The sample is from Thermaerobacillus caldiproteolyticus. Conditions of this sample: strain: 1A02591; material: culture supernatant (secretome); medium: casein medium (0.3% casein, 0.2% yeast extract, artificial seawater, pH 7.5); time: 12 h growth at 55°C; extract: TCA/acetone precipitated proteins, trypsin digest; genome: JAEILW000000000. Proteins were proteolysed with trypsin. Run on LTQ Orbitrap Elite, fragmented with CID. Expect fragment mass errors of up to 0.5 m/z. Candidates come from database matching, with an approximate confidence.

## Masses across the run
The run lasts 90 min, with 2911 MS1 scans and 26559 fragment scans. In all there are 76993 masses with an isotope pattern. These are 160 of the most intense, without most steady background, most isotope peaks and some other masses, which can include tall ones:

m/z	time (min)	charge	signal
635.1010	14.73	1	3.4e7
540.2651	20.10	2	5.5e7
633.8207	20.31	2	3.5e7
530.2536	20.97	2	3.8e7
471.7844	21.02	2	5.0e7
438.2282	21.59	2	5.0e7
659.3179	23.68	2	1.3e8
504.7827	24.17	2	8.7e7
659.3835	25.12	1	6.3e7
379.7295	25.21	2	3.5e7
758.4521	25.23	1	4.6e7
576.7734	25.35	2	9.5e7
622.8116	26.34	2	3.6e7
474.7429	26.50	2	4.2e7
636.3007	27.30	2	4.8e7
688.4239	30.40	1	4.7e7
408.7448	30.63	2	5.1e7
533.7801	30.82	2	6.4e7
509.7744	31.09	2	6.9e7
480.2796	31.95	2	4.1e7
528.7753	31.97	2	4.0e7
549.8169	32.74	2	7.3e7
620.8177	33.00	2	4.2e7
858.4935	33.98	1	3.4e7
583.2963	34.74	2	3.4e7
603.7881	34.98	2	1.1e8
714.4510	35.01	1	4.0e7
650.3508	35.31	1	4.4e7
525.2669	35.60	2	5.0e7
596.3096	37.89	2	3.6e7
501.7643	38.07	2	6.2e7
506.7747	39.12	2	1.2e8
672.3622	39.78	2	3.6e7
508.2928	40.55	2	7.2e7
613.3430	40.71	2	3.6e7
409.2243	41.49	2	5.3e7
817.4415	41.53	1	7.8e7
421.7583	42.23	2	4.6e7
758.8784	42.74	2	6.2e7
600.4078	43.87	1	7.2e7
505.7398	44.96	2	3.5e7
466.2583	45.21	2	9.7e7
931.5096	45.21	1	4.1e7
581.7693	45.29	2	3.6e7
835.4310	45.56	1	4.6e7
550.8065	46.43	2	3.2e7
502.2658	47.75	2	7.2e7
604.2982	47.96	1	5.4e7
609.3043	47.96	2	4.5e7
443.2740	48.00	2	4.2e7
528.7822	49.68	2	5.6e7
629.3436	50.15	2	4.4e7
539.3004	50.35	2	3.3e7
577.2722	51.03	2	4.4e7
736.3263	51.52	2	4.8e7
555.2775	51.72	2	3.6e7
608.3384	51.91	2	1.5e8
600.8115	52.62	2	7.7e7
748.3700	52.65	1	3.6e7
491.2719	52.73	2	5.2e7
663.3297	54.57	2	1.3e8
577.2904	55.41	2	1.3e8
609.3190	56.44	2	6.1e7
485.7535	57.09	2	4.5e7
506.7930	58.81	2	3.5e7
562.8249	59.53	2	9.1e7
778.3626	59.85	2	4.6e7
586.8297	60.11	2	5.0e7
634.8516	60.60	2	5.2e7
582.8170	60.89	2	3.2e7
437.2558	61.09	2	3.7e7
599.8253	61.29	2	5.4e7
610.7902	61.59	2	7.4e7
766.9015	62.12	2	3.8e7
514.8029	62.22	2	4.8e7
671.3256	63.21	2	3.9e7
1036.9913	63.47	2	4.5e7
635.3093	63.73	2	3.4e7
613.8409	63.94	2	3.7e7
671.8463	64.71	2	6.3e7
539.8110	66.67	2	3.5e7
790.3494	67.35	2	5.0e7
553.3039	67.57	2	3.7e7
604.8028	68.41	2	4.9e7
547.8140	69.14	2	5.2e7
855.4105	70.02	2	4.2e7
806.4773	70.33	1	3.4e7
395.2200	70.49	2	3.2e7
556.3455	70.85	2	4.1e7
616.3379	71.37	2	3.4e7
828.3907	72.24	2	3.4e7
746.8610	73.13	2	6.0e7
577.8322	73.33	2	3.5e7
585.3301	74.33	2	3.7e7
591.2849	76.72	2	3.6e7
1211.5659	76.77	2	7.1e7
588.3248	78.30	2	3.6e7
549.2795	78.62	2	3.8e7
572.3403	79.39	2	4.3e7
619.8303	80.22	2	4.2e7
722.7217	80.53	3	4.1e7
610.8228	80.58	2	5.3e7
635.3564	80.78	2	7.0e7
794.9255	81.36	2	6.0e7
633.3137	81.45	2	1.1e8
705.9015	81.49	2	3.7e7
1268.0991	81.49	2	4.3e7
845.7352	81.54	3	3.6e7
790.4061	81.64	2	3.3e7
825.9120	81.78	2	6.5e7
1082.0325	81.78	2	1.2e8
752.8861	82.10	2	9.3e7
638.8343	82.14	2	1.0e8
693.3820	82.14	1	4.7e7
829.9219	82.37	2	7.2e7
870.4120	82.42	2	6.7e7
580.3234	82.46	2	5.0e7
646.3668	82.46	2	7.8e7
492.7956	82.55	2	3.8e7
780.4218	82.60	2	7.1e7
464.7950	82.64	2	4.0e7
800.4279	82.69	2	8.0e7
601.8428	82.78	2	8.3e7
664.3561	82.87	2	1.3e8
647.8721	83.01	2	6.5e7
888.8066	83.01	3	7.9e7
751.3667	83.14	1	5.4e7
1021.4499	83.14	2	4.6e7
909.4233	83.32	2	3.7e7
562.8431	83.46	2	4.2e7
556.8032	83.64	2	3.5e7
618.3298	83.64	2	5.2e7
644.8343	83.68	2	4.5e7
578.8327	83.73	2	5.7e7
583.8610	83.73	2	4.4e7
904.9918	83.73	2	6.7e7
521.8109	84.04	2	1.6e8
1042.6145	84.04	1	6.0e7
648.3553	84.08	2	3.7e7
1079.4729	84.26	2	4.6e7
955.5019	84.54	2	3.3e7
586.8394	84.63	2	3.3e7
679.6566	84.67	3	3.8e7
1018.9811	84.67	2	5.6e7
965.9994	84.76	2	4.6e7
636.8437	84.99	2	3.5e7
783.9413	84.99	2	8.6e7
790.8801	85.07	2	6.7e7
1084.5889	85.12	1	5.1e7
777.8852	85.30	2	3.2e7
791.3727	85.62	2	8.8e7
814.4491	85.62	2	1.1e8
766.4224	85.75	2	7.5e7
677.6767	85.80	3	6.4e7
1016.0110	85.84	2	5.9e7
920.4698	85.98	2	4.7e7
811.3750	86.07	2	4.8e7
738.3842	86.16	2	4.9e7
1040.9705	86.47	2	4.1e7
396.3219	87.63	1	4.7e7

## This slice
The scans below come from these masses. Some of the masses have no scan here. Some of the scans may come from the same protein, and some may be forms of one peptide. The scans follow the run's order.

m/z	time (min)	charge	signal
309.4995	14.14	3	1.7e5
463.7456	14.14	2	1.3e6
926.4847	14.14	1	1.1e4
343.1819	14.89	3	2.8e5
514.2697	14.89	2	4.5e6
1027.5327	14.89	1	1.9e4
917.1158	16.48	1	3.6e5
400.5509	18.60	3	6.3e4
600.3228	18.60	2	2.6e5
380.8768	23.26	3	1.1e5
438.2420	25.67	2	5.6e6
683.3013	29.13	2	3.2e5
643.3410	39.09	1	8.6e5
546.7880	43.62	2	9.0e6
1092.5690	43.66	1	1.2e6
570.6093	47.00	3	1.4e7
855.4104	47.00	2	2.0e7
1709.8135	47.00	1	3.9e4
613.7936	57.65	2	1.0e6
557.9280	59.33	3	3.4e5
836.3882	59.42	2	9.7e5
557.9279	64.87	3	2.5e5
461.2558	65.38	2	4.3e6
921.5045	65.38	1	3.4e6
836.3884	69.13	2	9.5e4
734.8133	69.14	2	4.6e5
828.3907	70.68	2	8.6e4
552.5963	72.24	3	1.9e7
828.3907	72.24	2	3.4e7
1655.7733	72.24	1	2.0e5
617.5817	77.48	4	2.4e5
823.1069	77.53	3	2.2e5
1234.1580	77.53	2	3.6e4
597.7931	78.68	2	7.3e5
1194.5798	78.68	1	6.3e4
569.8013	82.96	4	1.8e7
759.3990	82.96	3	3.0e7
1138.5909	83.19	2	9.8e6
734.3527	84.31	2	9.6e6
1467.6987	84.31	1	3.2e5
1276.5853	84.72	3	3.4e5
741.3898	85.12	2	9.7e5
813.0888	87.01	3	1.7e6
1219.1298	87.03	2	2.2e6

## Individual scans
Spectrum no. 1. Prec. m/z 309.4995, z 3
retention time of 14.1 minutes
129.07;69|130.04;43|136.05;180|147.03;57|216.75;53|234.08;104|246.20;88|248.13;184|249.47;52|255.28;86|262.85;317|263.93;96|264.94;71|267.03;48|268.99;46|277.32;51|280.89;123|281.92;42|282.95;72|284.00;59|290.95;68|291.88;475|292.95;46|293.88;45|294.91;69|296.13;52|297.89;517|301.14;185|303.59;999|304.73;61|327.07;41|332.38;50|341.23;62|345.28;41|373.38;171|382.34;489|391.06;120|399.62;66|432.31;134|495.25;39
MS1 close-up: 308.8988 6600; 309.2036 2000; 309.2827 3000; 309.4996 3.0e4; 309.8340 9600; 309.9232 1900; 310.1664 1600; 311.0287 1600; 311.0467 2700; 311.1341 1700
Assigned peaks:
m/z 303.59: parent-H2O 3+
m/z 382.34: y7 2+
m/z 291.88: b5 2+
m/z 301.14: b2
m/z 248.13: b4 2+
m/z 136.05: immonium Y
m/z 373.38: y7-H2O 2+
m/z 432.31: y4
m/z 391.06: b7 2+
m/z 246.20: y2
m/z 255.28: y7 3+
m/z 147.03: y1
m/z 216.75: y4 2+
m/z 345.28: y3
m/z 495.25: b4
Leading candidate: YHGHSVVK (prob. 0.99)

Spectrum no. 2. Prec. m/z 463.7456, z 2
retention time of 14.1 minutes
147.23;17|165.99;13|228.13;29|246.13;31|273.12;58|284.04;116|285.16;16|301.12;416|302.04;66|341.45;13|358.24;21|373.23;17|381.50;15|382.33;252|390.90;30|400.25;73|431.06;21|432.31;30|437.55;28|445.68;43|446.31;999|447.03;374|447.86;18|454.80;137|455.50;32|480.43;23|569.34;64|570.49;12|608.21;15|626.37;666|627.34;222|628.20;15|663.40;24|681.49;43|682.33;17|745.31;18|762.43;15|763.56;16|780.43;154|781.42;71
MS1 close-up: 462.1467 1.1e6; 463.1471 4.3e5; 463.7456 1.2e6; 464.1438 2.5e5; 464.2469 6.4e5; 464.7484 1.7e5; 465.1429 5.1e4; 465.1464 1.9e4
Same neutral mass as scan 1, at another charge and at about the same time. The peaks in common include scan 1's b2, y2, y4 and y7 2+.
Assigned peaks:
m/z 626.37: y6
m/z 301.12: b2
m/z 382.33: y7 2+
m/z 627.34: y6 13C
m/z 780.43: b7
m/z 454.80: parent-H2O 2+
m/z 284.04: b2-NH3
m/z 781.42: b7 13C
m/z 569.34: y5
m/z 273.12: a2
m/z 246.13: y2
m/z 432.31: y4
m/z 228.13: y2-H2O
m/z 663.40: b6-H2O
m/z 358.24: b3
m/z 762.43: b7-H2O
m/z 570.49: y5 13C
Leading candidate: YHGHSVVK (prob. 0.99)

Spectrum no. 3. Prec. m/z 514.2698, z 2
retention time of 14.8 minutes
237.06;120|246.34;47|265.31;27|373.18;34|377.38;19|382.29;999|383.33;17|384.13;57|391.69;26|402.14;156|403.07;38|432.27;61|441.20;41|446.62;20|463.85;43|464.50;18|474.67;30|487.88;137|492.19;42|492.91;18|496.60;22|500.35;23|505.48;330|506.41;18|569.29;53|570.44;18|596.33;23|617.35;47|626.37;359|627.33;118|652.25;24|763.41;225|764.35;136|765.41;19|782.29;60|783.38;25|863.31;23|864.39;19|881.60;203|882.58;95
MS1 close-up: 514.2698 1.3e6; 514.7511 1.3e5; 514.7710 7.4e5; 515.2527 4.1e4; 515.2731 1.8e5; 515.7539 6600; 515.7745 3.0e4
Against scan 1, this peptide measures about 101.05 Da heavier. Shared peaks include scan 1's y4 and y7 2+. Moved by the same mass: that scan's b2 to 402.14 (b3 here), b4 to 596.33 (b5 here).
Assigned peaks:
m/z 382.29: y7 2+
m/z 626.37: y6
m/z 505.48: parent-H2O 2+
m/z 763.41: y7
m/z 881.60: b8
m/z 402.14: b3
m/z 237.06: a2
m/z 627.33: y6 13C
m/z 882.58: b8 13C
m/z 432.27: y4
m/z 782.29: b7
m/z 384.13: b3-H2O
m/z 569.29: y5
m/z 463.85: y8 2+
m/z 441.20: b4-H2O
m/z 403.07: b3 13C
m/z 783.38: b7 13C
m/z 596.33: b5
m/z 570.44: y5 13C
Leading candidate: TYHGHSVVK (prob. 0.99)

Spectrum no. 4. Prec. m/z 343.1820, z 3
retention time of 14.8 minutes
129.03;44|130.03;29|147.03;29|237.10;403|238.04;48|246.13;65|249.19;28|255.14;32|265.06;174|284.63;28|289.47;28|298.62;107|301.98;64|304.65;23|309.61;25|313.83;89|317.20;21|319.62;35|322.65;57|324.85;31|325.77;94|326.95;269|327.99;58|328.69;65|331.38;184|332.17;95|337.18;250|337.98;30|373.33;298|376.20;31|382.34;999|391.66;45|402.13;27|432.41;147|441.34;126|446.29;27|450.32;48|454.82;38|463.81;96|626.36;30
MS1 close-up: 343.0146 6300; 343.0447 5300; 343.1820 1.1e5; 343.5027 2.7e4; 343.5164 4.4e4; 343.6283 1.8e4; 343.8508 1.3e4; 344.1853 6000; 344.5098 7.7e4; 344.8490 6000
Same neutral mass as scan 3, at another charge and at about the same time. The peaks in common include that scan's b3, y6, y7 2+ and y8 2+.
Assigned peaks:
m/z 382.34: y7 2+
m/z 237.10: a2
m/z 373.33: y7-H2O 2+
m/z 337.18: parent-H2O 3+
m/z 265.06: b2
m/z 432.41: y4 or b8-H2O 2+
m/z 441.34: b8 2+
m/z 298.62: b5 2+
m/z 463.81: y8 2+
m/z 313.83: y6 2+
m/z 246.13: y2
m/z 391.66: b7 2+
m/z 129.03: y1-H2O
m/z 626.36: y6
m/z 147.03: y1
m/z 402.13: b3
Leading candidate: TYHGHSVVK (prob. 0.99)

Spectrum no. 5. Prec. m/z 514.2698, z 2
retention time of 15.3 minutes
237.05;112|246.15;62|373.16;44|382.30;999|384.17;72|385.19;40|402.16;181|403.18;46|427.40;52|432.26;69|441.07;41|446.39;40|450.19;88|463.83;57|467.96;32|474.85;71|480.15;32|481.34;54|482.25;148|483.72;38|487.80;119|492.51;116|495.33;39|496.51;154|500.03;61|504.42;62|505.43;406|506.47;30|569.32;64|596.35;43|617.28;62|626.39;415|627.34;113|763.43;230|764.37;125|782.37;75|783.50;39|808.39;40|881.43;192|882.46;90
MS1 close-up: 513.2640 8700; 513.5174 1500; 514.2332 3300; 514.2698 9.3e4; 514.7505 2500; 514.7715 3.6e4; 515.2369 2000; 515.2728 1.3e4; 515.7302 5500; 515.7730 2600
Same precursor as scan 3. Shared peaks include scan 3's b7, b8, y4, y5, y6, y7, y7 2+ and y8 2+.
Assigned peaks:
m/z 382.30: y7 2+
m/z 626.39: y6
m/z 505.43: parent-H2O 2+
m/z 763.43: y7
m/z 881.43: b8
m/z 402.16: b3
m/z 627.34: y6 13C
m/z 237.05: a2
m/z 882.46: b8 13C
m/z 782.37: b7
m/z 384.17: b3-H2O
m/z 432.26: y4
m/z 569.32: y5
m/z 246.15: y2
m/z 463.83: y8 2+
m/z 403.18: b3 13C
m/z 596.35: b5
m/z 783.50: b7 13C
Leading candidate: TYHGHSVVK (prob. 0.99)

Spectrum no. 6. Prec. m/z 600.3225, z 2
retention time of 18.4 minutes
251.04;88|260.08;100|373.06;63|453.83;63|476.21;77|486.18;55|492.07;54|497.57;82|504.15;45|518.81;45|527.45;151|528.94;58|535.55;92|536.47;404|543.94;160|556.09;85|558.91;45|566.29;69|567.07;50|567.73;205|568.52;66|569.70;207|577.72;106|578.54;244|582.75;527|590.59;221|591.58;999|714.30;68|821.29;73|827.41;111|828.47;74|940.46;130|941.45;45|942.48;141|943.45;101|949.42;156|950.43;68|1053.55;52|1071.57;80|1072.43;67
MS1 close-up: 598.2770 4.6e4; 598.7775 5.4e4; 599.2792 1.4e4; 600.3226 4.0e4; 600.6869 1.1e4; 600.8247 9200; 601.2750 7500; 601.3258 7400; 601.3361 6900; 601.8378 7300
Assigned peaks:
m/z 591.58: parent-H2O 2+
m/z 536.47: y9 2+
m/z 527.45: b9 2+ or y9-H2O 2+
m/z 942.48: y8
m/z 940.46: b8
m/z 827.41: y7
m/z 943.45: y8 13C
m/z 260.08: y2
m/z 1071.57: y9
m/z 828.47: y7 13C
m/z 714.30: b6
m/z 1072.43: y9 13C
m/z 373.06: b3
m/z 486.18: y4
m/z 941.45: b8 13C
Leading candidate: KEDANRPELK (prob. 0.90)

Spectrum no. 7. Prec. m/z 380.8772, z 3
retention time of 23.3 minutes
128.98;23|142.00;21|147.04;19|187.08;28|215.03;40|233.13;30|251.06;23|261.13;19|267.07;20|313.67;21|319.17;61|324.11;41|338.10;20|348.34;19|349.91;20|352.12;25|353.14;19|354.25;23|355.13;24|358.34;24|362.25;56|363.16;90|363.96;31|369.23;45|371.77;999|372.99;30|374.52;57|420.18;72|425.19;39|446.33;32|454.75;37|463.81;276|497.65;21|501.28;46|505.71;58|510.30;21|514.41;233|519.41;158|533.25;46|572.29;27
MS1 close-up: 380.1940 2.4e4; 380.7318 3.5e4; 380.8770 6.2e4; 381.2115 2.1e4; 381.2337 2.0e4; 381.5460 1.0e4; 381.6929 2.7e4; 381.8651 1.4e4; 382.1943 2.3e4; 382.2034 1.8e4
Assigned peaks:
m/z 463.81: y8 2+
m/z 514.41: y9 2+
m/z 215.03: b2
m/z 572.29: b5
m/z 313.67: y6 2+
Leading candidate: LTYHGHSVVK (prob. 0.80)

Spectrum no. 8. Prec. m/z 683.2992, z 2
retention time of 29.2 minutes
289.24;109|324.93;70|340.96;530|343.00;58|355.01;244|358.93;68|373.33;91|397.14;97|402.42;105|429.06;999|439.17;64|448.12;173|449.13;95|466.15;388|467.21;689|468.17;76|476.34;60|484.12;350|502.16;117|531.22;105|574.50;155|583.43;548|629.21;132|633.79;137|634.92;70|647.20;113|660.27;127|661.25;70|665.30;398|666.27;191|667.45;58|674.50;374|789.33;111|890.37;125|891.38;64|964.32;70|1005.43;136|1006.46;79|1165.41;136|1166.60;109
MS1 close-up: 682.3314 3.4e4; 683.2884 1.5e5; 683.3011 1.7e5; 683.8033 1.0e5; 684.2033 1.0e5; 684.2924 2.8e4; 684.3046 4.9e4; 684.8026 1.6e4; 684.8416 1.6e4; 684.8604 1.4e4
Assigned peaks:
m/z 583.43: y9 2+
m/z 674.50: parent-H2O 2+
m/z 448.12: a4
m/z 633.79: y10 2+
m/z 1165.41: y9
m/z 1005.43: y8
m/z 660.27: y5
m/z 890.37: y7
m/z 789.33: y6
m/z 1166.60: y9 13C
m/z 289.24: y2
m/z 531.22: y4
m/z 1006.46: y8 13C
m/z 964.32: b8
m/z 661.25: y5 13C
m/z 891.38: y7 13C
m/z 343.00: b3-H2O
Leading candidate: VTC(cam)DTEEEINR (prob. 0.99)

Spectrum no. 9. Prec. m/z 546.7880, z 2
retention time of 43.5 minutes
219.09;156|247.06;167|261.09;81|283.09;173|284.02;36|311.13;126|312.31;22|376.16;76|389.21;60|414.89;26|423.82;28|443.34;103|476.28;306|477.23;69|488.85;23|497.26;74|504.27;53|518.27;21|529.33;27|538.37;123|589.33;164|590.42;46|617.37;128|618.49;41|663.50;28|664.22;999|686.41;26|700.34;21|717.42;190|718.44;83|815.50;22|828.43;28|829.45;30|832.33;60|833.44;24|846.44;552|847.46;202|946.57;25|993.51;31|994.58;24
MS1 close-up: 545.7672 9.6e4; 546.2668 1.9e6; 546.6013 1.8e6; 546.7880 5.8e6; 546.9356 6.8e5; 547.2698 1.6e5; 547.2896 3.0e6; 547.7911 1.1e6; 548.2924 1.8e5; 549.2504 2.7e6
Assigned peaks:
m/z 846.44: y8
m/z 476.28: y5
m/z 847.46: y8 13C
m/z 717.42: y7
m/z 247.06: b2
m/z 589.33: y6
m/z 219.09: a2
m/z 617.37: b5
m/z 718.44: y7 13C
m/z 261.09: y3
m/z 376.16: b3
m/z 497.26: y9 2+
m/z 477.23: y5 13C
m/z 832.33: b7
m/z 389.21: y4
m/z 504.27: b4
m/z 590.42: y6 13C
m/z 618.49: b5 13C
m/z 993.51: y9
m/z 829.45: y8-NH3
m/z 423.82: y8 2+
m/z 828.43: y8-H2O
m/z 686.41: b6-H2O
m/z 946.57: b9
m/z 833.44: b7 13C
m/z 994.58: y9 13C
m/z 815.50: b7-NH3
m/z 700.34: y7-NH3
Leading candidate: VFEQLSQGGK (prob. 0.99)

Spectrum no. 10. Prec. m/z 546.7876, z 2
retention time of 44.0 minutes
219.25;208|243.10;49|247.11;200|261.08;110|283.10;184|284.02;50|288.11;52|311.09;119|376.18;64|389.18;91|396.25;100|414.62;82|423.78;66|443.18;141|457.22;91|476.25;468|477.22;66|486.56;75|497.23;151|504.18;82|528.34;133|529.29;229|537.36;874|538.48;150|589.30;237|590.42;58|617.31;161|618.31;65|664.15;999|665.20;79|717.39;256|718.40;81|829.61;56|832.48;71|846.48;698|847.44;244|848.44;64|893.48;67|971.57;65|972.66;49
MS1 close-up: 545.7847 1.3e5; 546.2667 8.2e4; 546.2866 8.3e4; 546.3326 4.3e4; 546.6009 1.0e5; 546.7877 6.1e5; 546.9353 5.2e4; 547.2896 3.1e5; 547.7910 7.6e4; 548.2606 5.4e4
Same precursor as scan 9. Recurring here: scan 9's y3, y4, y5, y6, y7, y8, y8 2+ and y9 2+.
Assigned peaks:
m/z 537.36: parent-H2O 2+
m/z 846.48: y8
m/z 476.25: y5
m/z 717.39: y7
m/z 847.44: y8 13C
m/z 589.30: y6
m/z 219.25: a2
m/z 247.11: b2
m/z 617.31: b5
m/z 497.23: y9 2+
m/z 261.08: y3
m/z 389.18: y4
m/z 504.18: b4
m/z 718.40: y7 13C
m/z 832.48: b7
m/z 423.78: y8 2+
m/z 477.22: y5 13C
m/z 618.31: b5 13C
m/z 376.18: b3
m/z 590.42: y6 13C
m/z 243.10: y3-H2O
Leading candidate: VFEQLSQGGK (prob. 0.99)

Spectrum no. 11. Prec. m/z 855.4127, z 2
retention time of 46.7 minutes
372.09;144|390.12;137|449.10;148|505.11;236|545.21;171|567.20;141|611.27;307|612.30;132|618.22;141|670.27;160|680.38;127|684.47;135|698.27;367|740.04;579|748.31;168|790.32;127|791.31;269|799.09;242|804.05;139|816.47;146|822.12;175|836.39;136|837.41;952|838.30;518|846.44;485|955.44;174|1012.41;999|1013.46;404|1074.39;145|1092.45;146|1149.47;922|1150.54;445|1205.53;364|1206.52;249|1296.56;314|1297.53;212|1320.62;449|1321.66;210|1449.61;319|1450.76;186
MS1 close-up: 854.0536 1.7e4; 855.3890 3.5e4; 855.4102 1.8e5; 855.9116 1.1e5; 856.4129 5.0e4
Assigned peaks:
m/z 1012.41: y9
m/z 1149.47: y10
m/z 846.44: parent-H2O 2+
m/z 1320.62: b12
m/z 1150.54: y10 13C
m/z 1013.46: y9 13C
m/z 698.27: b6
m/z 1205.53: b11
m/z 1449.61: b13
m/z 1296.56: y11
m/z 1206.52: b11 13C
m/z 799.09: y14 2+
m/z 505.11: y4
m/z 1297.53: y11 13C
m/z 1321.66: b12 13C
m/z 1450.76: b13 13C
m/z 955.44: y8
m/z 748.31: y13 2+
m/z 670.27: a6
m/z 1092.45: b10
m/z 1074.39: b10-H2O
m/z 372.09: y3-H2O
m/z 618.22: y5
m/z 390.12: y3
m/z 684.47: y12 2+
m/z 680.38: b6-H2O
Leading candidate: LTQAFHGSSYIDENK (prob. 0.99)

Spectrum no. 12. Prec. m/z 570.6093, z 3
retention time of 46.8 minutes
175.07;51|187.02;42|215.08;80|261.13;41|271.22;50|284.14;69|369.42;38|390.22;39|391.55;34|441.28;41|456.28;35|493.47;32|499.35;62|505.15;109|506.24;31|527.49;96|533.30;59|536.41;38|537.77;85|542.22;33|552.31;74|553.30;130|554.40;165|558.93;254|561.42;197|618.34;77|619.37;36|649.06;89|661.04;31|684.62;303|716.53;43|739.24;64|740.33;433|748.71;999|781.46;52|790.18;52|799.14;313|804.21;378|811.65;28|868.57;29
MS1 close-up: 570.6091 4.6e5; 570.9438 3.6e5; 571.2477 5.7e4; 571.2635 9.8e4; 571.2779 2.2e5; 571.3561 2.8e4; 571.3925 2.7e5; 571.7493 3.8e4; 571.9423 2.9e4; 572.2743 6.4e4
The same neutral mass as scan 11, at another charge and at about the same time. Shared peaks include scan 11's y3, y4, y5, y12 2+, y13 2+ and y14 2+.
Assigned peaks:
m/z 748.71: y13 2+
m/z 799.14: y14 2+
m/z 684.62: y12 2+
m/z 561.42: b5
m/z 505.15: y4
m/z 649.06: y11 2+
m/z 537.77: b10-H2O 2+
m/z 215.08: b2
m/z 618.34: y5
m/z 781.46: y6
m/z 261.13: y2
m/z 390.22: y3
m/z 619.37: y5 13C
m/z 506.24: y4 13C
m/z 661.04: b12 2+
m/z 868.57: y7
Leading candidate: LTQAFHGSSYIDENK (prob. 0.99)

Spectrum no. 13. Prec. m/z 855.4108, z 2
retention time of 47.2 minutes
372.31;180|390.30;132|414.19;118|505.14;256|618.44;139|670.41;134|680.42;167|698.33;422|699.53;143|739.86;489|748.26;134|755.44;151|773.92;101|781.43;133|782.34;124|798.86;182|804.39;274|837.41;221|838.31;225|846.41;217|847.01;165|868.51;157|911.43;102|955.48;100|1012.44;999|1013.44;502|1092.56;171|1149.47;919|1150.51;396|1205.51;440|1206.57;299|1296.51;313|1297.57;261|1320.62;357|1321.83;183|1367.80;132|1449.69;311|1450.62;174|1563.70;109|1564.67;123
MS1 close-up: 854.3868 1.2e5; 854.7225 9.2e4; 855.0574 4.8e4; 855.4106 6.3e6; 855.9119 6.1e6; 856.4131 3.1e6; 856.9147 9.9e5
Same neutral mass as scan 12, at another charge and at about the same time. The peaks in common include that scan's y3, y4, y5, y6, y7, y13 2+ and y14 2+.
Assigned peaks:
m/z 1012.44: y9
m/z 1149.47: y10
m/z 1013.44: y9 13C
m/z 1205.51: b11
m/z 698.33: b6
m/z 1150.51: y10 13C
m/z 1320.62: b12
m/z 1296.51: y11
m/z 1449.69: b13
m/z 1206.57: b11 13C
m/z 1297.57: y11 13C
m/z 505.14: y4
m/z 846.41: parent-H2O 2+
m/z 798.86: y14 2+
m/z 1450.62: b13 13C
m/z 1092.56: b10
m/z 680.42: b6-H2O
m/z 868.51: y7
m/z 755.44: b7
m/z 699.53: b6 13C
m/z 618.44: y5
m/z 670.41: a6
m/z 748.26: y13 2+
m/z 781.43: y6
m/z 1367.80: y12
m/z 390.30: y3
m/z 1564.67: b14 13C
m/z 414.19: b4
m/z 1563.70: b14
m/z 911.43: b9-H2O
m/z 955.48: y8
Leading candidate: LTQAFHGSSYIDENK (prob. 0.99)

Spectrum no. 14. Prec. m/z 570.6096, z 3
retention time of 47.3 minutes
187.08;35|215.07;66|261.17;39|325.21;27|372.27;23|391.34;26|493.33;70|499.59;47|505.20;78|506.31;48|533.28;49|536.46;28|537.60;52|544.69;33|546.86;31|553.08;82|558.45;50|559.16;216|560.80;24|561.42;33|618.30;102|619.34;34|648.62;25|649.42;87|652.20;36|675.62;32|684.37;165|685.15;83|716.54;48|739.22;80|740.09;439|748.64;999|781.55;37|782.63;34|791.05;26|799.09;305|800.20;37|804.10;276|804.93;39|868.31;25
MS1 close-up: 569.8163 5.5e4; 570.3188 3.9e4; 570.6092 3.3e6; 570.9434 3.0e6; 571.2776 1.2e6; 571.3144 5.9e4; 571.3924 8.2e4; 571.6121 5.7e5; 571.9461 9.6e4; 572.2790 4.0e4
Same neutral mass as scan 13, at another charge and at about the same time. The peaks in common include that scan's y4, y5, y7, y13 2+ and y14 2+.
Assigned peaks:
m/z 748.64: y13 2+
m/z 799.09: y14 2+
m/z 684.37: y12 2+
m/z 618.30: y5
m/z 505.20: y4
m/z 215.07: b2
m/z 261.17: y2
m/z 619.34: y5 13C
m/z 561.42: b5
m/z 546.86: b10 2+
m/z 325.21: b3-H2O
m/z 868.31: y7
m/z 372.27: y3-H2O
Leading candidate: LTQAFHGSSYIDENK (prob. 0.99)

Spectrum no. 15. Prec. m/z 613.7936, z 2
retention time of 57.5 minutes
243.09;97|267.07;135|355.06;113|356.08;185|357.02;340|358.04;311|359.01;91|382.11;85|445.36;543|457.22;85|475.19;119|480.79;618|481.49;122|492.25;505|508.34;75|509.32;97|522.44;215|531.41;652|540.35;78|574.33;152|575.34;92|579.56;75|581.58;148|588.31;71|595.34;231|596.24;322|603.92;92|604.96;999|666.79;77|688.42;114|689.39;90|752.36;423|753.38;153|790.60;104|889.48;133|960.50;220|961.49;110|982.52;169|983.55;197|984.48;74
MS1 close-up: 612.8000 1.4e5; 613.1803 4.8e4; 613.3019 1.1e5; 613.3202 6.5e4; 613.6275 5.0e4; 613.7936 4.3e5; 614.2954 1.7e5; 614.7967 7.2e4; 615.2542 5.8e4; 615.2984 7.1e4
Assigned peaks:
m/z 604.96: parent-H2O 2+
m/z 531.41: b10 2+
m/z 480.79: y9 2+ or b9 2+
m/z 445.36: b8 2+
m/z 752.36: b7
m/z 960.50: y9 or b9
m/z 753.38: b7 13C
m/z 267.07: b2 or y2
m/z 889.48: b8
m/z 475.19: y4
m/z 457.22: y4-H2O
m/z 382.11: b3
m/z 540.35: b5
m/z 588.31: y5
Leading candidate: HEDGTVLHATF (prob. 0.99)

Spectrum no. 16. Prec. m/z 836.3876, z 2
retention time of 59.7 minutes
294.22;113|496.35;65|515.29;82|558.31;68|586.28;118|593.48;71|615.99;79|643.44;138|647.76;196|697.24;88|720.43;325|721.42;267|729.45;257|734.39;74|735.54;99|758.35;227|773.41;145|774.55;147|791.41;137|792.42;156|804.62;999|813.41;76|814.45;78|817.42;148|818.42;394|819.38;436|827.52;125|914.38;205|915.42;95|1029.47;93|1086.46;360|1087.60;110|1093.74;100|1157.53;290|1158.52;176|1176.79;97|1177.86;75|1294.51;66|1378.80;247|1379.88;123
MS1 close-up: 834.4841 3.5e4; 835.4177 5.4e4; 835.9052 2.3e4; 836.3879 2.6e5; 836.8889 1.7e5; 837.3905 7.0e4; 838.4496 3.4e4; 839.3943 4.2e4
Assigned peaks:
m/z 1086.46: y10
m/z 720.43: y13-H2O 2+
m/z 1157.53: y11
m/z 729.45: y13 2+
m/z 1378.80: b13
m/z 758.35: b7
m/z 914.38: y8
m/z 647.76: y12 2+
m/z 643.44: b6 or y5
m/z 827.52: parent-H2O 2+
m/z 1379.88: b13 13C
m/z 586.28: b5
m/z 294.22: y2
m/z 1087.60: y10 13C
m/z 1176.79: b11
m/z 915.42: y8 13C
m/z 1029.47: y9 or b10
m/z 515.29: b4
m/z 813.41: y7
m/z 1177.86: b11 13C
m/z 558.31: a5
m/z 1294.51: y12
m/z 496.35: y4
Leading candidate: TIYHAGDTGLFSDM(ox)K (prob. 0.99)

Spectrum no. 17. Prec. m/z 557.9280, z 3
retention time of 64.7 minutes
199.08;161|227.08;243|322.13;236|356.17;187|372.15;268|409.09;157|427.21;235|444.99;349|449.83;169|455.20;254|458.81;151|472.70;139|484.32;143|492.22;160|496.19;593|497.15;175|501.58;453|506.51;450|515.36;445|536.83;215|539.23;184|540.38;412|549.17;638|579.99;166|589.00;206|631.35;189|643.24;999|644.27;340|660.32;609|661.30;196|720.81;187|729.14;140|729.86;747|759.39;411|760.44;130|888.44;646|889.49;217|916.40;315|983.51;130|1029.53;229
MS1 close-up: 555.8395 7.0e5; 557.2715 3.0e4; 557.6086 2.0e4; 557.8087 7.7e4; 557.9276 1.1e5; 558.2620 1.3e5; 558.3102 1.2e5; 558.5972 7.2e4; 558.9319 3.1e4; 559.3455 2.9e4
Assigned peaks:
m/z 643.24: y5
m/z 496.19: y4
m/z 515.36: y9 2+ or b10 2+
m/z 644.27: y5 13C
m/z 916.40: b9
m/z 322.13: b6 2+ or y5 2+
m/z 1029.53: b10 or y9
m/z 589.00: b11 2+
m/z 720.81: y13-NH3 2+ or y13-H2O 2+
m/z 497.15: y4 13C
m/z 449.83: b9-H2O 2+
m/z 409.09: y3
m/z 458.81: b9 2+
m/z 729.14: y13 2+
Leading candidate: TIYHAGDTGLFSDM(ox)K (prob. 0.99)

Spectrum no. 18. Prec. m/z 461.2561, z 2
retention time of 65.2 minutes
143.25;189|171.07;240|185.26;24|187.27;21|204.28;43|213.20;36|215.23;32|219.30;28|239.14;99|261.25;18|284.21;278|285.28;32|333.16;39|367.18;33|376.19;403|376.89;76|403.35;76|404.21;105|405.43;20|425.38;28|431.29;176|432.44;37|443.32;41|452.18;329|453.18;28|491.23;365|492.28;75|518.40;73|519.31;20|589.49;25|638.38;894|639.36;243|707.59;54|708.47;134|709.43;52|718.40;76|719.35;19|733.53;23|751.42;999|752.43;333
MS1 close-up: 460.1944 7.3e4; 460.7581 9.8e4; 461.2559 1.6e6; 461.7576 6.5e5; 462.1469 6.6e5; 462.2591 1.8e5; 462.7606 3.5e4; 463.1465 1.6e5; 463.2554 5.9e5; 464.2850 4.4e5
Assigned peaks:
m/z 751.42: y7
m/z 638.38: y6
m/z 376.19: y7 2+
m/z 491.23: y5
m/z 752.43: y7 13C
m/z 452.18: parent-H2O 2+
m/z 284.21: b3
m/z 639.36: y6 13C
m/z 171.07: b2
m/z 143.25: a2
m/z 431.29: b4
m/z 404.21: y4
m/z 718.40: b7
m/z 403.35: a4
m/z 492.28: y5 13C
m/z 518.40: b5
m/z 204.28: y2
m/z 333.16: y3
m/z 432.44: b4 13C
m/z 589.49: b6
m/z 519.31: b5 13C
m/z 719.35: b7 13C
Leading candidate: GILFSAEGK (prob. 0.99)

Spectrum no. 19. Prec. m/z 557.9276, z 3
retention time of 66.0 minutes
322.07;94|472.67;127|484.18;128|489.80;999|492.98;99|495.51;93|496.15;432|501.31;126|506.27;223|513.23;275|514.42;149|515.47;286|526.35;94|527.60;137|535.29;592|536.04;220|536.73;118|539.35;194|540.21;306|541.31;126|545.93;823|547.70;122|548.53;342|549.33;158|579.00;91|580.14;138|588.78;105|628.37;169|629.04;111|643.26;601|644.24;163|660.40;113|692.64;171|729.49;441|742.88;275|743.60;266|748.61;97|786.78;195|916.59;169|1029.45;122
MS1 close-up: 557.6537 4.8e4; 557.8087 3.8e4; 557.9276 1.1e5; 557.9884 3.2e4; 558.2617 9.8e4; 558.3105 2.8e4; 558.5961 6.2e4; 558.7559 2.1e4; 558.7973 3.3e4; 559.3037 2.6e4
Same precursor as scan 17. The peaks in common include scan 17's b11 2+, y4 and y13 2+.
Assigned peaks:
m/z 643.26: y5 or b6
m/z 729.49: y13 2+
m/z 496.15: y4
m/z 515.47: b10 2+ or y9 2+
m/z 506.27: b10-H2O 2+ or y9-H2O 2+
m/z 1029.45: y9 or b10
m/z 588.78: b11 2+
m/z 322.07: b6 2+ or y5 2+
Leading candidate: TIYHAGDTGLFSDM(ox)K (prob. 0.90)

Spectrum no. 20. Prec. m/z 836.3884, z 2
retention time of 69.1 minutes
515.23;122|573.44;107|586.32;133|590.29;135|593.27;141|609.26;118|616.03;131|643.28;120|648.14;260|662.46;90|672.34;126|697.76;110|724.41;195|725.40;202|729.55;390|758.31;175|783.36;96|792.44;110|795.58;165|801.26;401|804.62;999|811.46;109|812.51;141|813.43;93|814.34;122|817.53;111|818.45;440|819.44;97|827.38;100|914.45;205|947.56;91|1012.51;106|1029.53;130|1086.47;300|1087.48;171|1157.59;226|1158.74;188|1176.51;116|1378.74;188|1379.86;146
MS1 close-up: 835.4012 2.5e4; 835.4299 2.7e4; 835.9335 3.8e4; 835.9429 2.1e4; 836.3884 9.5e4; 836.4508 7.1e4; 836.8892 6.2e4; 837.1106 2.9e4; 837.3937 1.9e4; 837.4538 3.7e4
The same precursor as scan 16, but 9 min later. Shared peaks include that scan's b7, b11, b13, y7, y8, y10, y11 and y13 2+.
Assigned peaks:
m/z 729.55: y13 2+
m/z 1086.47: y10
m/z 1157.59: y11
m/z 914.45: y8
m/z 1378.74: b13
m/z 1158.74: y11 13C
m/z 758.31: b7
m/z 1087.48: y10 13C
m/z 1379.86: b13 13C
m/z 586.32: b5
m/z 1029.53: b10 or y9
m/z 515.23: b4 or y9 2+
m/z 643.28: y5 or b6
m/z 1176.51: b11
m/z 827.38: parent-H2O 2+
m/z 813.43: y7
Leading candidate: TIYHAGDTGLFSDM(ox)K (prob. 0.99)

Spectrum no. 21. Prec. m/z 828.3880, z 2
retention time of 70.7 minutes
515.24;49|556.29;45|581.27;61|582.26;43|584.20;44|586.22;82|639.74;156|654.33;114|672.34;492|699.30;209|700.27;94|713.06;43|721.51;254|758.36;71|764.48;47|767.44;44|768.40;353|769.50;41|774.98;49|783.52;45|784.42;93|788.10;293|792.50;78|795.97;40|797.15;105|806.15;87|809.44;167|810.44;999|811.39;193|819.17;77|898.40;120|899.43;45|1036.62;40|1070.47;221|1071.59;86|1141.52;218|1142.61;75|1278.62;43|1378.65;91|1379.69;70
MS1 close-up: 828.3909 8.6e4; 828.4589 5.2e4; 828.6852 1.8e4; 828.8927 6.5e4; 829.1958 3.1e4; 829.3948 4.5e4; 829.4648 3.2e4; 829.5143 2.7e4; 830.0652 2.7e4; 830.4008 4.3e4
Against scan 16, the neutral mass is about 16.00 Da lighter. Shared peaks include scan 16's b4, b5, b7 and b13. Moved by the same mass, divided by the ion's charge: scan 16's y8 to 898.40, y10 to 1070.47, y11 to 1141.52, y12 to 1278.62, y12 2+ to 639.74.
Assigned peaks:
m/z 721.51: y13 2+
m/z 1070.47: y10
m/z 1141.52: y11
m/z 639.74: y12 2+
m/z 898.40: y8
m/z 1378.65: b13
m/z 1071.59: y10 13C
m/z 586.22: b5
m/z 1142.61: y11 13C
m/z 758.36: b7
m/z 1379.69: b13 13C
m/z 515.24: b4
m/z 899.43: y8 13C
m/z 1278.62: y12
Leading candidate: TIYHAGDTGLFSDMK (prob. 0.99)

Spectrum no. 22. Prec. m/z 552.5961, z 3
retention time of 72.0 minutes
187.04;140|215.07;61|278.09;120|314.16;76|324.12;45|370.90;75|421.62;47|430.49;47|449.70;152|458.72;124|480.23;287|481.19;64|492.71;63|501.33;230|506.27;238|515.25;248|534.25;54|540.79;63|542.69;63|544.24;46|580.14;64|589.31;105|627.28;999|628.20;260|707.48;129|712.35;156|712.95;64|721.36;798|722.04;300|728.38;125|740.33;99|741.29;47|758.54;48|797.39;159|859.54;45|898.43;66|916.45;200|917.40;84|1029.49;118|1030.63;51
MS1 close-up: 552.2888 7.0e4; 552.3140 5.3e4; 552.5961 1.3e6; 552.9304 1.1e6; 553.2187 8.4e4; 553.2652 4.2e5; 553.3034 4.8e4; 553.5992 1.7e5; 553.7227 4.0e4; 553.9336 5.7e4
Against scan 16, the neutral mass is about 15.99 Da lighter. The peaks in common include that scan's b7. Moved by the same mass, divided by the ion's charge: scan 16's y2 to 278.09, y4 to 480.23, y7 to 797.39, y13 2+ to 721.36.
Assigned peaks:
m/z 627.28: y5
m/z 721.36: y13 2+
m/z 480.23: y4
m/z 628.20: y5 13C
m/z 515.25: b4 or b10 2+
m/z 506.27: b10-H2O 2+
m/z 916.45: b9
m/z 797.39: y7
m/z 712.35: y13-H2O 2+
m/z 449.70: y8 2+ or b9-H2O 2+
m/z 458.72: b9 2+
m/z 278.09: y2
m/z 1029.49: b10
m/z 740.33: y6
m/z 917.40: b9 13C
m/z 314.16: y5 2+
m/z 481.19: y4 13C
m/z 215.07: b2
m/z 1030.63: b10 13C
m/z 758.54: b7
m/z 741.29: y6 13C
m/z 430.49: b8 2+
m/z 859.54: b8
Leading candidate: TIYHAGDTGLFSDMK (prob. 0.99)

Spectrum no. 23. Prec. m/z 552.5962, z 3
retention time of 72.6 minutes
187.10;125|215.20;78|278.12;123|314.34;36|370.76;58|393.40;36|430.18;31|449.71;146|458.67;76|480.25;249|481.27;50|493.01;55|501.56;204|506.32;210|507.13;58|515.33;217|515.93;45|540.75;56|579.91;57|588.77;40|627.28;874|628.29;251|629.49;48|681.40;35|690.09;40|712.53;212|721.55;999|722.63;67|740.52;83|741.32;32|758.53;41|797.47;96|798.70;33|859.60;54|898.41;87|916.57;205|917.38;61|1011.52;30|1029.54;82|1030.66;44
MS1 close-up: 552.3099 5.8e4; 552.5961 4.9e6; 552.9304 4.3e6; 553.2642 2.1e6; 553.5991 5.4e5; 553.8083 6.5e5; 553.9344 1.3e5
Same precursor as scan 22. Recurring here: that scan's b10, y2, y4, y5, y5 2+, y6, y7 and y13 2+.
Assigned peaks:
m/z 721.55: y13 2+
m/z 627.28: y5
m/z 628.29: y5 13C
m/z 480.25: y4
m/z 515.33: b4 or b10 2+
m/z 712.53: y13-H2O 2+
m/z 506.32: b10-H2O 2+
m/z 916.57: b9
m/z 449.71: y8 2+ or b9-H2O 2+
m/z 187.10: a2
m/z 278.12: y2
m/z 797.47: y7
m/z 898.41: y8 or b9-H2O
m/z 740.52: y6
m/z 1029.54: b10
m/z 215.20: b2
m/z 458.67: b9 2+
m/z 917.38: b9 13C
m/z 579.91: b11-H2O 2+
m/z 481.27: y4 13C
m/z 1030.66: b10 13C
m/z 758.53: b7
m/z 588.77: b11 2+
m/z 690.09: b13 2+
m/z 314.34: y5 2+
m/z 430.18: b8 2+
m/z 1011.52: b10-H2O
Leading candidate: TIYHAGDTGLFSDMK (prob. 0.99)

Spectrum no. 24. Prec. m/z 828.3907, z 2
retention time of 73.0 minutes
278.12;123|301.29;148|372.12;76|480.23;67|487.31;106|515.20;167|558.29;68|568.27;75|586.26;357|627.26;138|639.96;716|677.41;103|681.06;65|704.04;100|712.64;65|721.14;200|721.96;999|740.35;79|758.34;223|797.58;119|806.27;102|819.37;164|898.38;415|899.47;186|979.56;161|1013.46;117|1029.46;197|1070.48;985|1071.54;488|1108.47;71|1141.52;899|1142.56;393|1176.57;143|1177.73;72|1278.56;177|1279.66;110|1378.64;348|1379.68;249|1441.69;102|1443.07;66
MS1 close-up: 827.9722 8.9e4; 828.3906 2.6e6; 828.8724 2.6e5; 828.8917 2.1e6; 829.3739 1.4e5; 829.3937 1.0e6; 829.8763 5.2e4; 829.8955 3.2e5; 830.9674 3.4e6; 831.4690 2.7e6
The same neutral mass as scan 23, at another charge and at about the same time. The peaks in common include that scan's b7, b10, y2, y4 and y5.
Assigned peaks:
m/z 1070.48: y10
m/z 1141.52: y11
m/z 639.96: y12 2+
m/z 1071.54: y10 13C
m/z 898.38: y8
m/z 1142.56: y11 13C
m/z 586.26: b5
m/z 1378.64: b13
m/z 1379.68: b13 13C
m/z 758.34: b7
m/z 1029.46: b10
m/z 899.47: y8 13C
m/z 1278.56: y12
m/z 515.20: b4
m/z 819.37: parent-H2O 2+
m/z 1176.57: b11
m/z 627.26: y5
m/z 278.12: y2
m/z 1013.46: y9
m/z 1279.66: y12 13C
m/z 487.31: a4
m/z 1441.69: y13
m/z 568.27: b5-H2O
m/z 1177.73: b11 13C
m/z 558.29: a5
m/z 480.23: y4
Leading candidate: TIYHAGDTGLFSDMK (prob. 0.99)

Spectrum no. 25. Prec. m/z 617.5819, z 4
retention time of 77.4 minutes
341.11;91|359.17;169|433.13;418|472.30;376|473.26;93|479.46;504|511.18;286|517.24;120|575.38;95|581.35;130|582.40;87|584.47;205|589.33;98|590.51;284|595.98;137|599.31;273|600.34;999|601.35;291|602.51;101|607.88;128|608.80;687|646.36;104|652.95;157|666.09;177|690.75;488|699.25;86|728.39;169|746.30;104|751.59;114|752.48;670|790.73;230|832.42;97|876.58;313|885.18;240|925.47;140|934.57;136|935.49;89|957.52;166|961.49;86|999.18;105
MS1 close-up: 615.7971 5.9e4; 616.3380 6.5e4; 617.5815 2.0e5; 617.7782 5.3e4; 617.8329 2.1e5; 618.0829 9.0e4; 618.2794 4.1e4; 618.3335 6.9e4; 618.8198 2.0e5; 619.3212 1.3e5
Assigned peaks:
m/z 600.34: y5
m/z 690.75: y19 3+
m/z 472.30: y4
m/z 601.35: y5 13C
m/z 590.51: b17 3+
m/z 885.18: b17 2+
m/z 359.17: y3
m/z 652.95: y18 3+
m/z 925.47: b18-H2O 2+
m/z 934.57: b18 2+
m/z 473.26: y4 13C
m/z 699.25: y6 or b13 2+
Leading candidate: VDAILLTHGHSDHVGDTVQLALR (prob. 0.90)

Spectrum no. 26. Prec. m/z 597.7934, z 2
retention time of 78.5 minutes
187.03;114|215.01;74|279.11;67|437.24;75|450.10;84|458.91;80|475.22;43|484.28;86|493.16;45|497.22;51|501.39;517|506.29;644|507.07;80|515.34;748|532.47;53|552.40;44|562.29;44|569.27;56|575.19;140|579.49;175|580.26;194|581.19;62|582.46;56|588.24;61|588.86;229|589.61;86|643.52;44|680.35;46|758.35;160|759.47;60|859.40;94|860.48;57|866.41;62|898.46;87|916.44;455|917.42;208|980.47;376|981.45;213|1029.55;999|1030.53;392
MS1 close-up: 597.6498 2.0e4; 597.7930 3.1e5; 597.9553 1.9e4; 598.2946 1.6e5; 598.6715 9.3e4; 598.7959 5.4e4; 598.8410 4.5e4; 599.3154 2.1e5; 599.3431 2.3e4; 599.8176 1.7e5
Against scan 21, this peptide measures about 461.19 Da lighter. The peaks in common include that scan's b4 and b7. Shifted by that mass: that scan's y8 to 437.24 (y4 here), y11 to 680.35 (y7 here).
Assigned peaks:
m/z 1029.55: b10
m/z 515.34: b4
m/z 916.44: b9
m/z 1030.53: b10 13C
m/z 980.47: y9
m/z 588.86: parent-H2O 2+
m/z 981.45: y9 13C
m/z 917.42: b9 13C
m/z 758.35: b7
m/z 187.03: a2
m/z 859.40: b8
m/z 898.46: b9-H2O
m/z 458.91: b9 2+
m/z 437.24: y4
m/z 215.01: b2
m/z 279.11: y2
m/z 759.47: b7 13C
m/z 860.48: b8 13C
m/z 569.27: b5-NH3
m/z 497.22: b4-H2O
m/z 680.35: y7
m/z 552.40: y5
m/z 643.52: b6
Leading candidate: TIYHAGDTGLF (prob. 0.99)

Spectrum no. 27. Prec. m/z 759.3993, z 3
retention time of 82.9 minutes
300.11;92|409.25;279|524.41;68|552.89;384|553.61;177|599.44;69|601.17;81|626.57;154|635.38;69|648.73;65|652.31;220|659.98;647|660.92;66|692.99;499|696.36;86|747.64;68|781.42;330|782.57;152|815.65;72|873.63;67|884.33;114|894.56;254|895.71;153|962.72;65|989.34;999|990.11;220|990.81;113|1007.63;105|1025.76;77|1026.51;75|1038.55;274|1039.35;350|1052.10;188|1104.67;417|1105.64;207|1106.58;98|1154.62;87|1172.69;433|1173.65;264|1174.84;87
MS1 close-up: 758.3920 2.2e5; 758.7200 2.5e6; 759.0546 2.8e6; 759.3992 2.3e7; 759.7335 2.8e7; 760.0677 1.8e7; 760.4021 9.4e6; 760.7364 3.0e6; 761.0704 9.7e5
Assigned peaks:
m/z 989.34: y16 2+
m/z 659.98: y16 3+
m/z 692.99: y17 3+
m/z 1172.69: b10
m/z 1104.67: y9
m/z 552.89: y9 2+
m/z 781.42: y6
m/z 409.25: y3
m/z 1038.55: y17 2+
m/z 1173.65: b10 13C
m/z 894.56: y7
m/z 652.31: y5
m/z 1105.64: y9 13C
m/z 626.57: y10 2+ or b11-H2O 2+
m/z 895.71: y7 13C
m/z 884.33: y14 2+
m/z 1007.63: y8
m/z 300.11: b3
m/z 1154.62: b10-H2O
m/z 1025.76: b9
m/z 815.65: y13 2+
m/z 524.41: y4
Leading candidate: TVVPIHYNTFPLIEQDPHR (prob. 0.99)

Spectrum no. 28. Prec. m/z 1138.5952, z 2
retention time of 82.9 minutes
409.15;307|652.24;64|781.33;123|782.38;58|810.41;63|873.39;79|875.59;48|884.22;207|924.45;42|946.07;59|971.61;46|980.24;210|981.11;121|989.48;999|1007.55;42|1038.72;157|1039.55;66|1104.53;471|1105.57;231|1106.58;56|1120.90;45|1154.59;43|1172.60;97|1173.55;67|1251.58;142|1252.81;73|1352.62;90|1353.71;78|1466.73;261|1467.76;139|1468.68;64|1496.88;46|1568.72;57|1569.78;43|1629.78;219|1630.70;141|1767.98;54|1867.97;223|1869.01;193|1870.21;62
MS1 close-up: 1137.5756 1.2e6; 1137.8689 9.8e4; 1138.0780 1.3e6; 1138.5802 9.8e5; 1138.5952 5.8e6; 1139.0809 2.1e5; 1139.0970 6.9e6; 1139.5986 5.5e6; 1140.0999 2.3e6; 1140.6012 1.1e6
Same neutral mass as scan 27, in a different charge state and at about the same time. The peaks in common include that scan's b10, y3, y5, y6, y9, y14 2+ and y17 2+.
Assigned peaks:
m/z 989.48: y16 2+ or y8-H2O
m/z 1104.53: y9
m/z 409.15: y3
m/z 1466.73: y12
m/z 1105.57: y9 13C
m/z 1867.97: b16
m/z 1629.78: y13
m/z 980.24: y16-H2O 2+
m/z 884.22: y14 2+
m/z 1869.01: b16 13C
m/z 1038.72: y17 2+
m/z 1251.58: y10
m/z 1630.70: y13 13C
m/z 1467.76: y12 13C
m/z 781.33: y6
m/z 1172.60: b10
m/z 1352.62: y11
m/z 1353.71: y11 13C
m/z 1173.55: b10 13C
m/z 652.24: y5
m/z 810.41: b7
m/z 1154.59: b10-H2O
m/z 924.45: b8
Leading candidate: TVVPIHYNTFPLIEQDPHR (prob. 0.99)

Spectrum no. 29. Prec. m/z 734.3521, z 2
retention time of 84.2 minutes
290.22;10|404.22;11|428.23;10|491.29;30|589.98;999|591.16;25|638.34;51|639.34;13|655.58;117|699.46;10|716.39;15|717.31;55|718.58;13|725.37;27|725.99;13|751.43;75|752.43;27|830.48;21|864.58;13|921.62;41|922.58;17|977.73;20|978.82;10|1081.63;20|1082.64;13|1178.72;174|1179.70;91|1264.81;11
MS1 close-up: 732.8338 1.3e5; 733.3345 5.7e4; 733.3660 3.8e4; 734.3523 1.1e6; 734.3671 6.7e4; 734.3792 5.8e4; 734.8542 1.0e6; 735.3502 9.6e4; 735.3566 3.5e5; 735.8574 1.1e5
Relative to scan 18, this peptide measures about 546.19 Da heavier. Recurring here: that scan's y5, y6 and y7. Moved by the same mass: scan 18's b2 to 717.31 (b7 here), b3 to 830.48 (b8 here), b4 to 977.73 (b9 here).
Assigned peaks:
m/z 589.98: y11 2+
m/z 1178.72: y11
m/z 655.58: y12 2+
m/z 1179.70: y11 13C
m/z 751.43: y7
m/z 717.31: b7
m/z 638.34: y6
m/z 921.62: y9
m/z 491.29: y5
m/z 752.43: y7 13C
m/z 725.37: parent-H2O 2+
m/z 830.48: b8
m/z 1081.63: y10
m/z 977.73: b9
m/z 922.58: y9 13C
m/z 639.34: y6 13C
m/z 1082.64: y10 13C
m/z 290.22: b3
m/z 978.82: b9 13C
Leading candidate: TGMPC(cam)GILFSAEGK (prob. 0.99)

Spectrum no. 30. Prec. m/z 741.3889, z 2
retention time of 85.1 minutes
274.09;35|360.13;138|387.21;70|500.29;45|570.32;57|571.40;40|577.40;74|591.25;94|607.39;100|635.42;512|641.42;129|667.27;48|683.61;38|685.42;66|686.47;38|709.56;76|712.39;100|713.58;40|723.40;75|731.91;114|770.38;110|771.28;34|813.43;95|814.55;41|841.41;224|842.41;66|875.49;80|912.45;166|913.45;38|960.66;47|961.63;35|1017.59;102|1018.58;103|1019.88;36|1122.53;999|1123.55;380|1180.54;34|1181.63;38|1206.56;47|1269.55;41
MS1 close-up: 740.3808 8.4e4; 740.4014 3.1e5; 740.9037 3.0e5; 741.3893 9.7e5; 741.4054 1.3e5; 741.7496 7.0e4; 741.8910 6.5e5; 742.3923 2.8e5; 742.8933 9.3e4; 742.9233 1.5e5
Assigned peaks:
m/z 1122.53: y10
m/z 635.42: y11 2+
m/z 1123.55: y10 13C
m/z 841.41: y7
m/z 912.45: y8
m/z 360.13: b3
m/z 641.42: b6
m/z 770.38: y6
m/z 607.39: y5
m/z 712.39: b7
m/z 875.49: b8
m/z 842.41: y7 13C
m/z 570.32: b5
m/z 1206.56: b11
m/z 1269.55: y11
m/z 713.58: b7 13C
m/z 913.45: y8 13C
m/z 771.28: y6 13C
Leading candidate: VLM(ox)PLAAYPFSEK (prob. 0.99)

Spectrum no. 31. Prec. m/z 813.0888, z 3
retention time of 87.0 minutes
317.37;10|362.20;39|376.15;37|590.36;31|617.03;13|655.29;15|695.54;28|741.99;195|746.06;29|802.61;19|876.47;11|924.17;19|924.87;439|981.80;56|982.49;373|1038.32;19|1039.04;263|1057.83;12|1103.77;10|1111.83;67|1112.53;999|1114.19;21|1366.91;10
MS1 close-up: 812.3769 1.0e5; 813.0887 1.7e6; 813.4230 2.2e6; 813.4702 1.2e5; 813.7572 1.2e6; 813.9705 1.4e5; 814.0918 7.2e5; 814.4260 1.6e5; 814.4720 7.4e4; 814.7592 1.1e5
Assigned peaks:
m/z 1112.53: y20 2+
m/z 924.87: y17 2+
m/z 741.99: y20 3+
m/z 981.80: y18 2+
m/z 362.20: b3
m/z 590.36: b5
m/z 746.06: y14 2+
m/z 695.54: y13 2+
Leading candidate: TIFIDPFITGNEATDLKADEVK (prob. 0.90)

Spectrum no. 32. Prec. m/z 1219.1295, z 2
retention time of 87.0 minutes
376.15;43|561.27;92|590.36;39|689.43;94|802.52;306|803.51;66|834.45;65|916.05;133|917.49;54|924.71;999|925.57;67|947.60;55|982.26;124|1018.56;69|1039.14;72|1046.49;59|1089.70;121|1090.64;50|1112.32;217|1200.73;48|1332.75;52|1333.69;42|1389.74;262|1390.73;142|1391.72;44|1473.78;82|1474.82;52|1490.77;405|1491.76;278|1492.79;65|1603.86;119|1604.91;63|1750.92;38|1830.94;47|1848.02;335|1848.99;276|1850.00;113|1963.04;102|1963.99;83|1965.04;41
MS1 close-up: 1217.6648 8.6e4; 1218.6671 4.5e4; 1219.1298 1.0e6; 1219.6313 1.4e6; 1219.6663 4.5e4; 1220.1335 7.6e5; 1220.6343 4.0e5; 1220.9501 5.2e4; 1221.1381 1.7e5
The same neutral mass as scan 31, in a different charge state and at about the same time. Shared peaks include that scan's b5, y17 2+, y18 2+ and y20 2+.
Assigned peaks:
m/z 924.71: y17 2+
m/z 1490.77: y14
m/z 1848.02: y17
m/z 802.52: y7
m/z 1491.76: y14 13C
m/z 1848.99: y17 13C
m/z 1389.74: y13
m/z 1112.32: y20 2+
m/z 1390.73: y13 13C
m/z 982.26: y18 2+
m/z 1089.70: y10
m/z 1603.86: y15
m/z 1963.04: y18
m/z 689.43: y6
m/z 561.27: y5
m/z 1963.99: y18 13C
m/z 1473.78: y14-NH3
m/z 1018.56: y9
m/z 803.51: y7 13C
m/z 834.45: b7
m/z 1604.91: y15 13C
m/z 947.60: b8
m/z 917.49: y8
m/z 1332.75: y12
m/z 1474.82: y14-NH3 13C
m/z 1090.64: y10 13C
m/z 1200.73: y11-H2O
m/z 1830.94: y17-NH3
m/z 1333.69: y12 13C
m/z 590.36: b5
m/z 1750.92: y16
Leading candidate: TIFIDPFITGNEATDLKADEVK (prob. 0.99)

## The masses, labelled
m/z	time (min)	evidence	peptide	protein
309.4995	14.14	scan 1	YHGHSVVK	UPF0173 metal-dependent hydrolase HNR31_000553 (A0A7W0BWT1)
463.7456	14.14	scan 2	YHGHSVVK	UPF0173 metal-dependent hydrolase HNR31_000553 (A0A7W0BWT1)
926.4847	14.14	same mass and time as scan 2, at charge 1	YHGHSVVK	UPF0173 metal-dependent hydrolase HNR31_000553 (A0A7W0BWT1)
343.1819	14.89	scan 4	TYHGHSVVK	UPF0173 metal-dependent hydrolase HNR31_000553 (A0A7W0BWT1)
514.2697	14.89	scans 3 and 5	TYHGHSVVK	UPF0173 metal-dependent hydrolase HNR31_000553 (A0A7W0BWT1)
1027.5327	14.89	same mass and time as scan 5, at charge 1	TYHGHSVVK	UPF0173 metal-dependent hydrolase HNR31_000553 (A0A7W0BWT1)
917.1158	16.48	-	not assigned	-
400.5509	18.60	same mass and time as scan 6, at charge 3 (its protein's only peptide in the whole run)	KEDANRPELK	Lipoprotein (A0A7W0C045) (rests on one peptide)
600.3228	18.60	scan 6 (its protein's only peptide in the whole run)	KEDANRPELK	Lipoprotein (A0A7W0C045) (rests on one peptide)
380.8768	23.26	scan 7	LTYHGHSVVK (uncertain)	UPF0173 metal-dependent hydrolase HNR31_000553 (A0A7W0BWT1), if the peptide is right
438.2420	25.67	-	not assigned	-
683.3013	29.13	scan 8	VTC(cam)DTEEEINR	Putative 3-demethylubiquinone-9 3-methyltransferase (Glyoxalase superfamily) (A0A7V9Z8U0)
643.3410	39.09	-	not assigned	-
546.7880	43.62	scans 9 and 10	VFEQLSQGGK	Putative 3-demethylubiquinone-9 3-methyltransferase (Glyoxalase superfamily) (A0A7V9Z8U0)
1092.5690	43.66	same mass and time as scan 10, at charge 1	VFEQLSQGGK	Putative 3-demethylubiquinone-9 3-methyltransferase (Glyoxalase superfamily) (A0A7V9Z8U0)
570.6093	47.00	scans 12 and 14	LTQAFHGSSYIDENK	UPF0173 metal-dependent hydrolase HNR31_000553 (A0A7W0BWT1)
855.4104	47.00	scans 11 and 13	LTQAFHGSSYIDENK	UPF0173 metal-dependent hydrolase HNR31_000553 (A0A7W0BWT1)
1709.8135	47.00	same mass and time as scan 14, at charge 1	LTQAFHGSSYIDENK	UPF0173 metal-dependent hydrolase HNR31_000553 (A0A7W0BWT1)
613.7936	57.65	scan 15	HEDGTVLHATF	Putative 3-demethylubiquinone-9 3-methyltransferase (Glyoxalase superfamily) (A0A7V9Z8U0)
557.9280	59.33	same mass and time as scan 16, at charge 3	TIYHAGDTGLFSDM(ox)K	UPF0173 metal-dependent hydrolase HNR31_000553 (A0A7W0BWT1)
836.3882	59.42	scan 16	TIYHAGDTGLFSDM(ox)K	UPF0173 metal-dependent hydrolase HNR31_000553 (A0A7W0BWT1)
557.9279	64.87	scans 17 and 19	TIYHAGDTGLFSDM(ox)K	UPF0173 metal-dependent hydrolase HNR31_000553 (A0A7W0BWT1)
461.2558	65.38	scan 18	GILFSAEGK	UPF0173 metal-dependent hydrolase HNR31_000553 (A0A7W0BWT1)
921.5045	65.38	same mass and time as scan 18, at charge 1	GILFSAEGK	UPF0173 metal-dependent hydrolase HNR31_000553 (A0A7W0BWT1)
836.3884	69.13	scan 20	TIYHAGDTGLFSDM(ox)K	UPF0173 metal-dependent hydrolase HNR31_000553 (A0A7W0BWT1)
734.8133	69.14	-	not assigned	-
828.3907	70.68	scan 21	TIYHAGDTGLFSDMK	UPF0173 metal-dependent hydrolase HNR31_000553 (A0A7W0BWT1)
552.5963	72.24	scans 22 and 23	TIYHAGDTGLFSDMK	UPF0173 metal-dependent hydrolase HNR31_000553 (A0A7W0BWT1)
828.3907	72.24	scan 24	TIYHAGDTGLFSDMK	UPF0173 metal-dependent hydrolase HNR31_000553 (A0A7W0BWT1)
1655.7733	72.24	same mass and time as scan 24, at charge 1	TIYHAGDTGLFSDMK	UPF0173 metal-dependent hydrolase HNR31_000553 (A0A7W0BWT1)
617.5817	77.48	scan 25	VDAILLTHGHSDHVGDTVQLALR	UPF0173 metal-dependent hydrolase HNR31_000553 (A0A7W0BWT1)
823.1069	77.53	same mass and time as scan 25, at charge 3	VDAILLTHGHSDHVGDTVQLALR	UPF0173 metal-dependent hydrolase HNR31_000553 (A0A7W0BWT1)
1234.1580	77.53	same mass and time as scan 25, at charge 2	VDAILLTHGHSDHVGDTVQLALR	UPF0173 metal-dependent hydrolase HNR31_000553 (A0A7W0BWT1)
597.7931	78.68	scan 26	TIYHAGDTGLF	UPF0173 metal-dependent hydrolase HNR31_000553 (A0A7W0BWT1)
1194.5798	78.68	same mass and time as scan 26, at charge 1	TIYHAGDTGLF	UPF0173 metal-dependent hydrolase HNR31_000553 (A0A7W0BWT1)
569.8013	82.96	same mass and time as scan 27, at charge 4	TVVPIHYNTFPLIEQDPHR	UPF0173 metal-dependent hydrolase HNR31_000553 (A0A7W0BWT1)
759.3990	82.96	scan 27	TVVPIHYNTFPLIEQDPHR	UPF0173 metal-dependent hydrolase HNR31_000553 (A0A7W0BWT1)
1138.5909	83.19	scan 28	TVVPIHYNTFPLIEQDPHR	UPF0173 metal-dependent hydrolase HNR31_000553 (A0A7W0BWT1)
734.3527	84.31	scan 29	TGMPC(cam)GILFSAEGK	UPF0173 metal-dependent hydrolase HNR31_000553 (A0A7W0BWT1)
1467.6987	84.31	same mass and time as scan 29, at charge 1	TGMPC(cam)GILFSAEGK	UPF0173 metal-dependent hydrolase HNR31_000553 (A0A7W0BWT1)
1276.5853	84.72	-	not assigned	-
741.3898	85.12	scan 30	VLM(ox)PLAAYPFSEK	Putative 3-demethylubiquinone-9 3-methyltransferase (Glyoxalase superfamily) (A0A7V9Z8U0)
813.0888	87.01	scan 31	TIFIDPFITGNEATDLKADEVK	UPF0173 metal-dependent hydrolase HNR31_000553 (A0A7W0BWT1)
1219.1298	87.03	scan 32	TIFIDPFITGNEATDLKADEVK	UPF0173 metal-dependent hydrolase HNR31_000553 (A0A7W0BWT1)

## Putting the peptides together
- Scans 1, 2, 3, 4, 5, 11, 12, 13, 14, 16, 17, 18, 19, 20, 21, 22, 23, 24, 25, 26, 27, 28, 29, 31 and 32: 10 peptides of UPF0173 metal-dependent hydrolase HNR31_000553 (HNR31_000553, A0A7W0BWT1, Thermaerobacillus caldiproteolyticus). These scans cover residues 4-12, 19-63, 103-117, 122-150 and 187-205 of its 226 residues. Scan 7 may belong here too.
- Scans 8, 9, 10, 15 and 30: 4 peptides of Putative 3-demethylubiquinone-9 3-methyltransferase (Glyoxalase superfamily) (HNR31_002993, A0A7V9Z8U0, Thermaerobacillus caldiproteolyticus). These scans cover residues 40-50 and 78-111 of its 130 residues.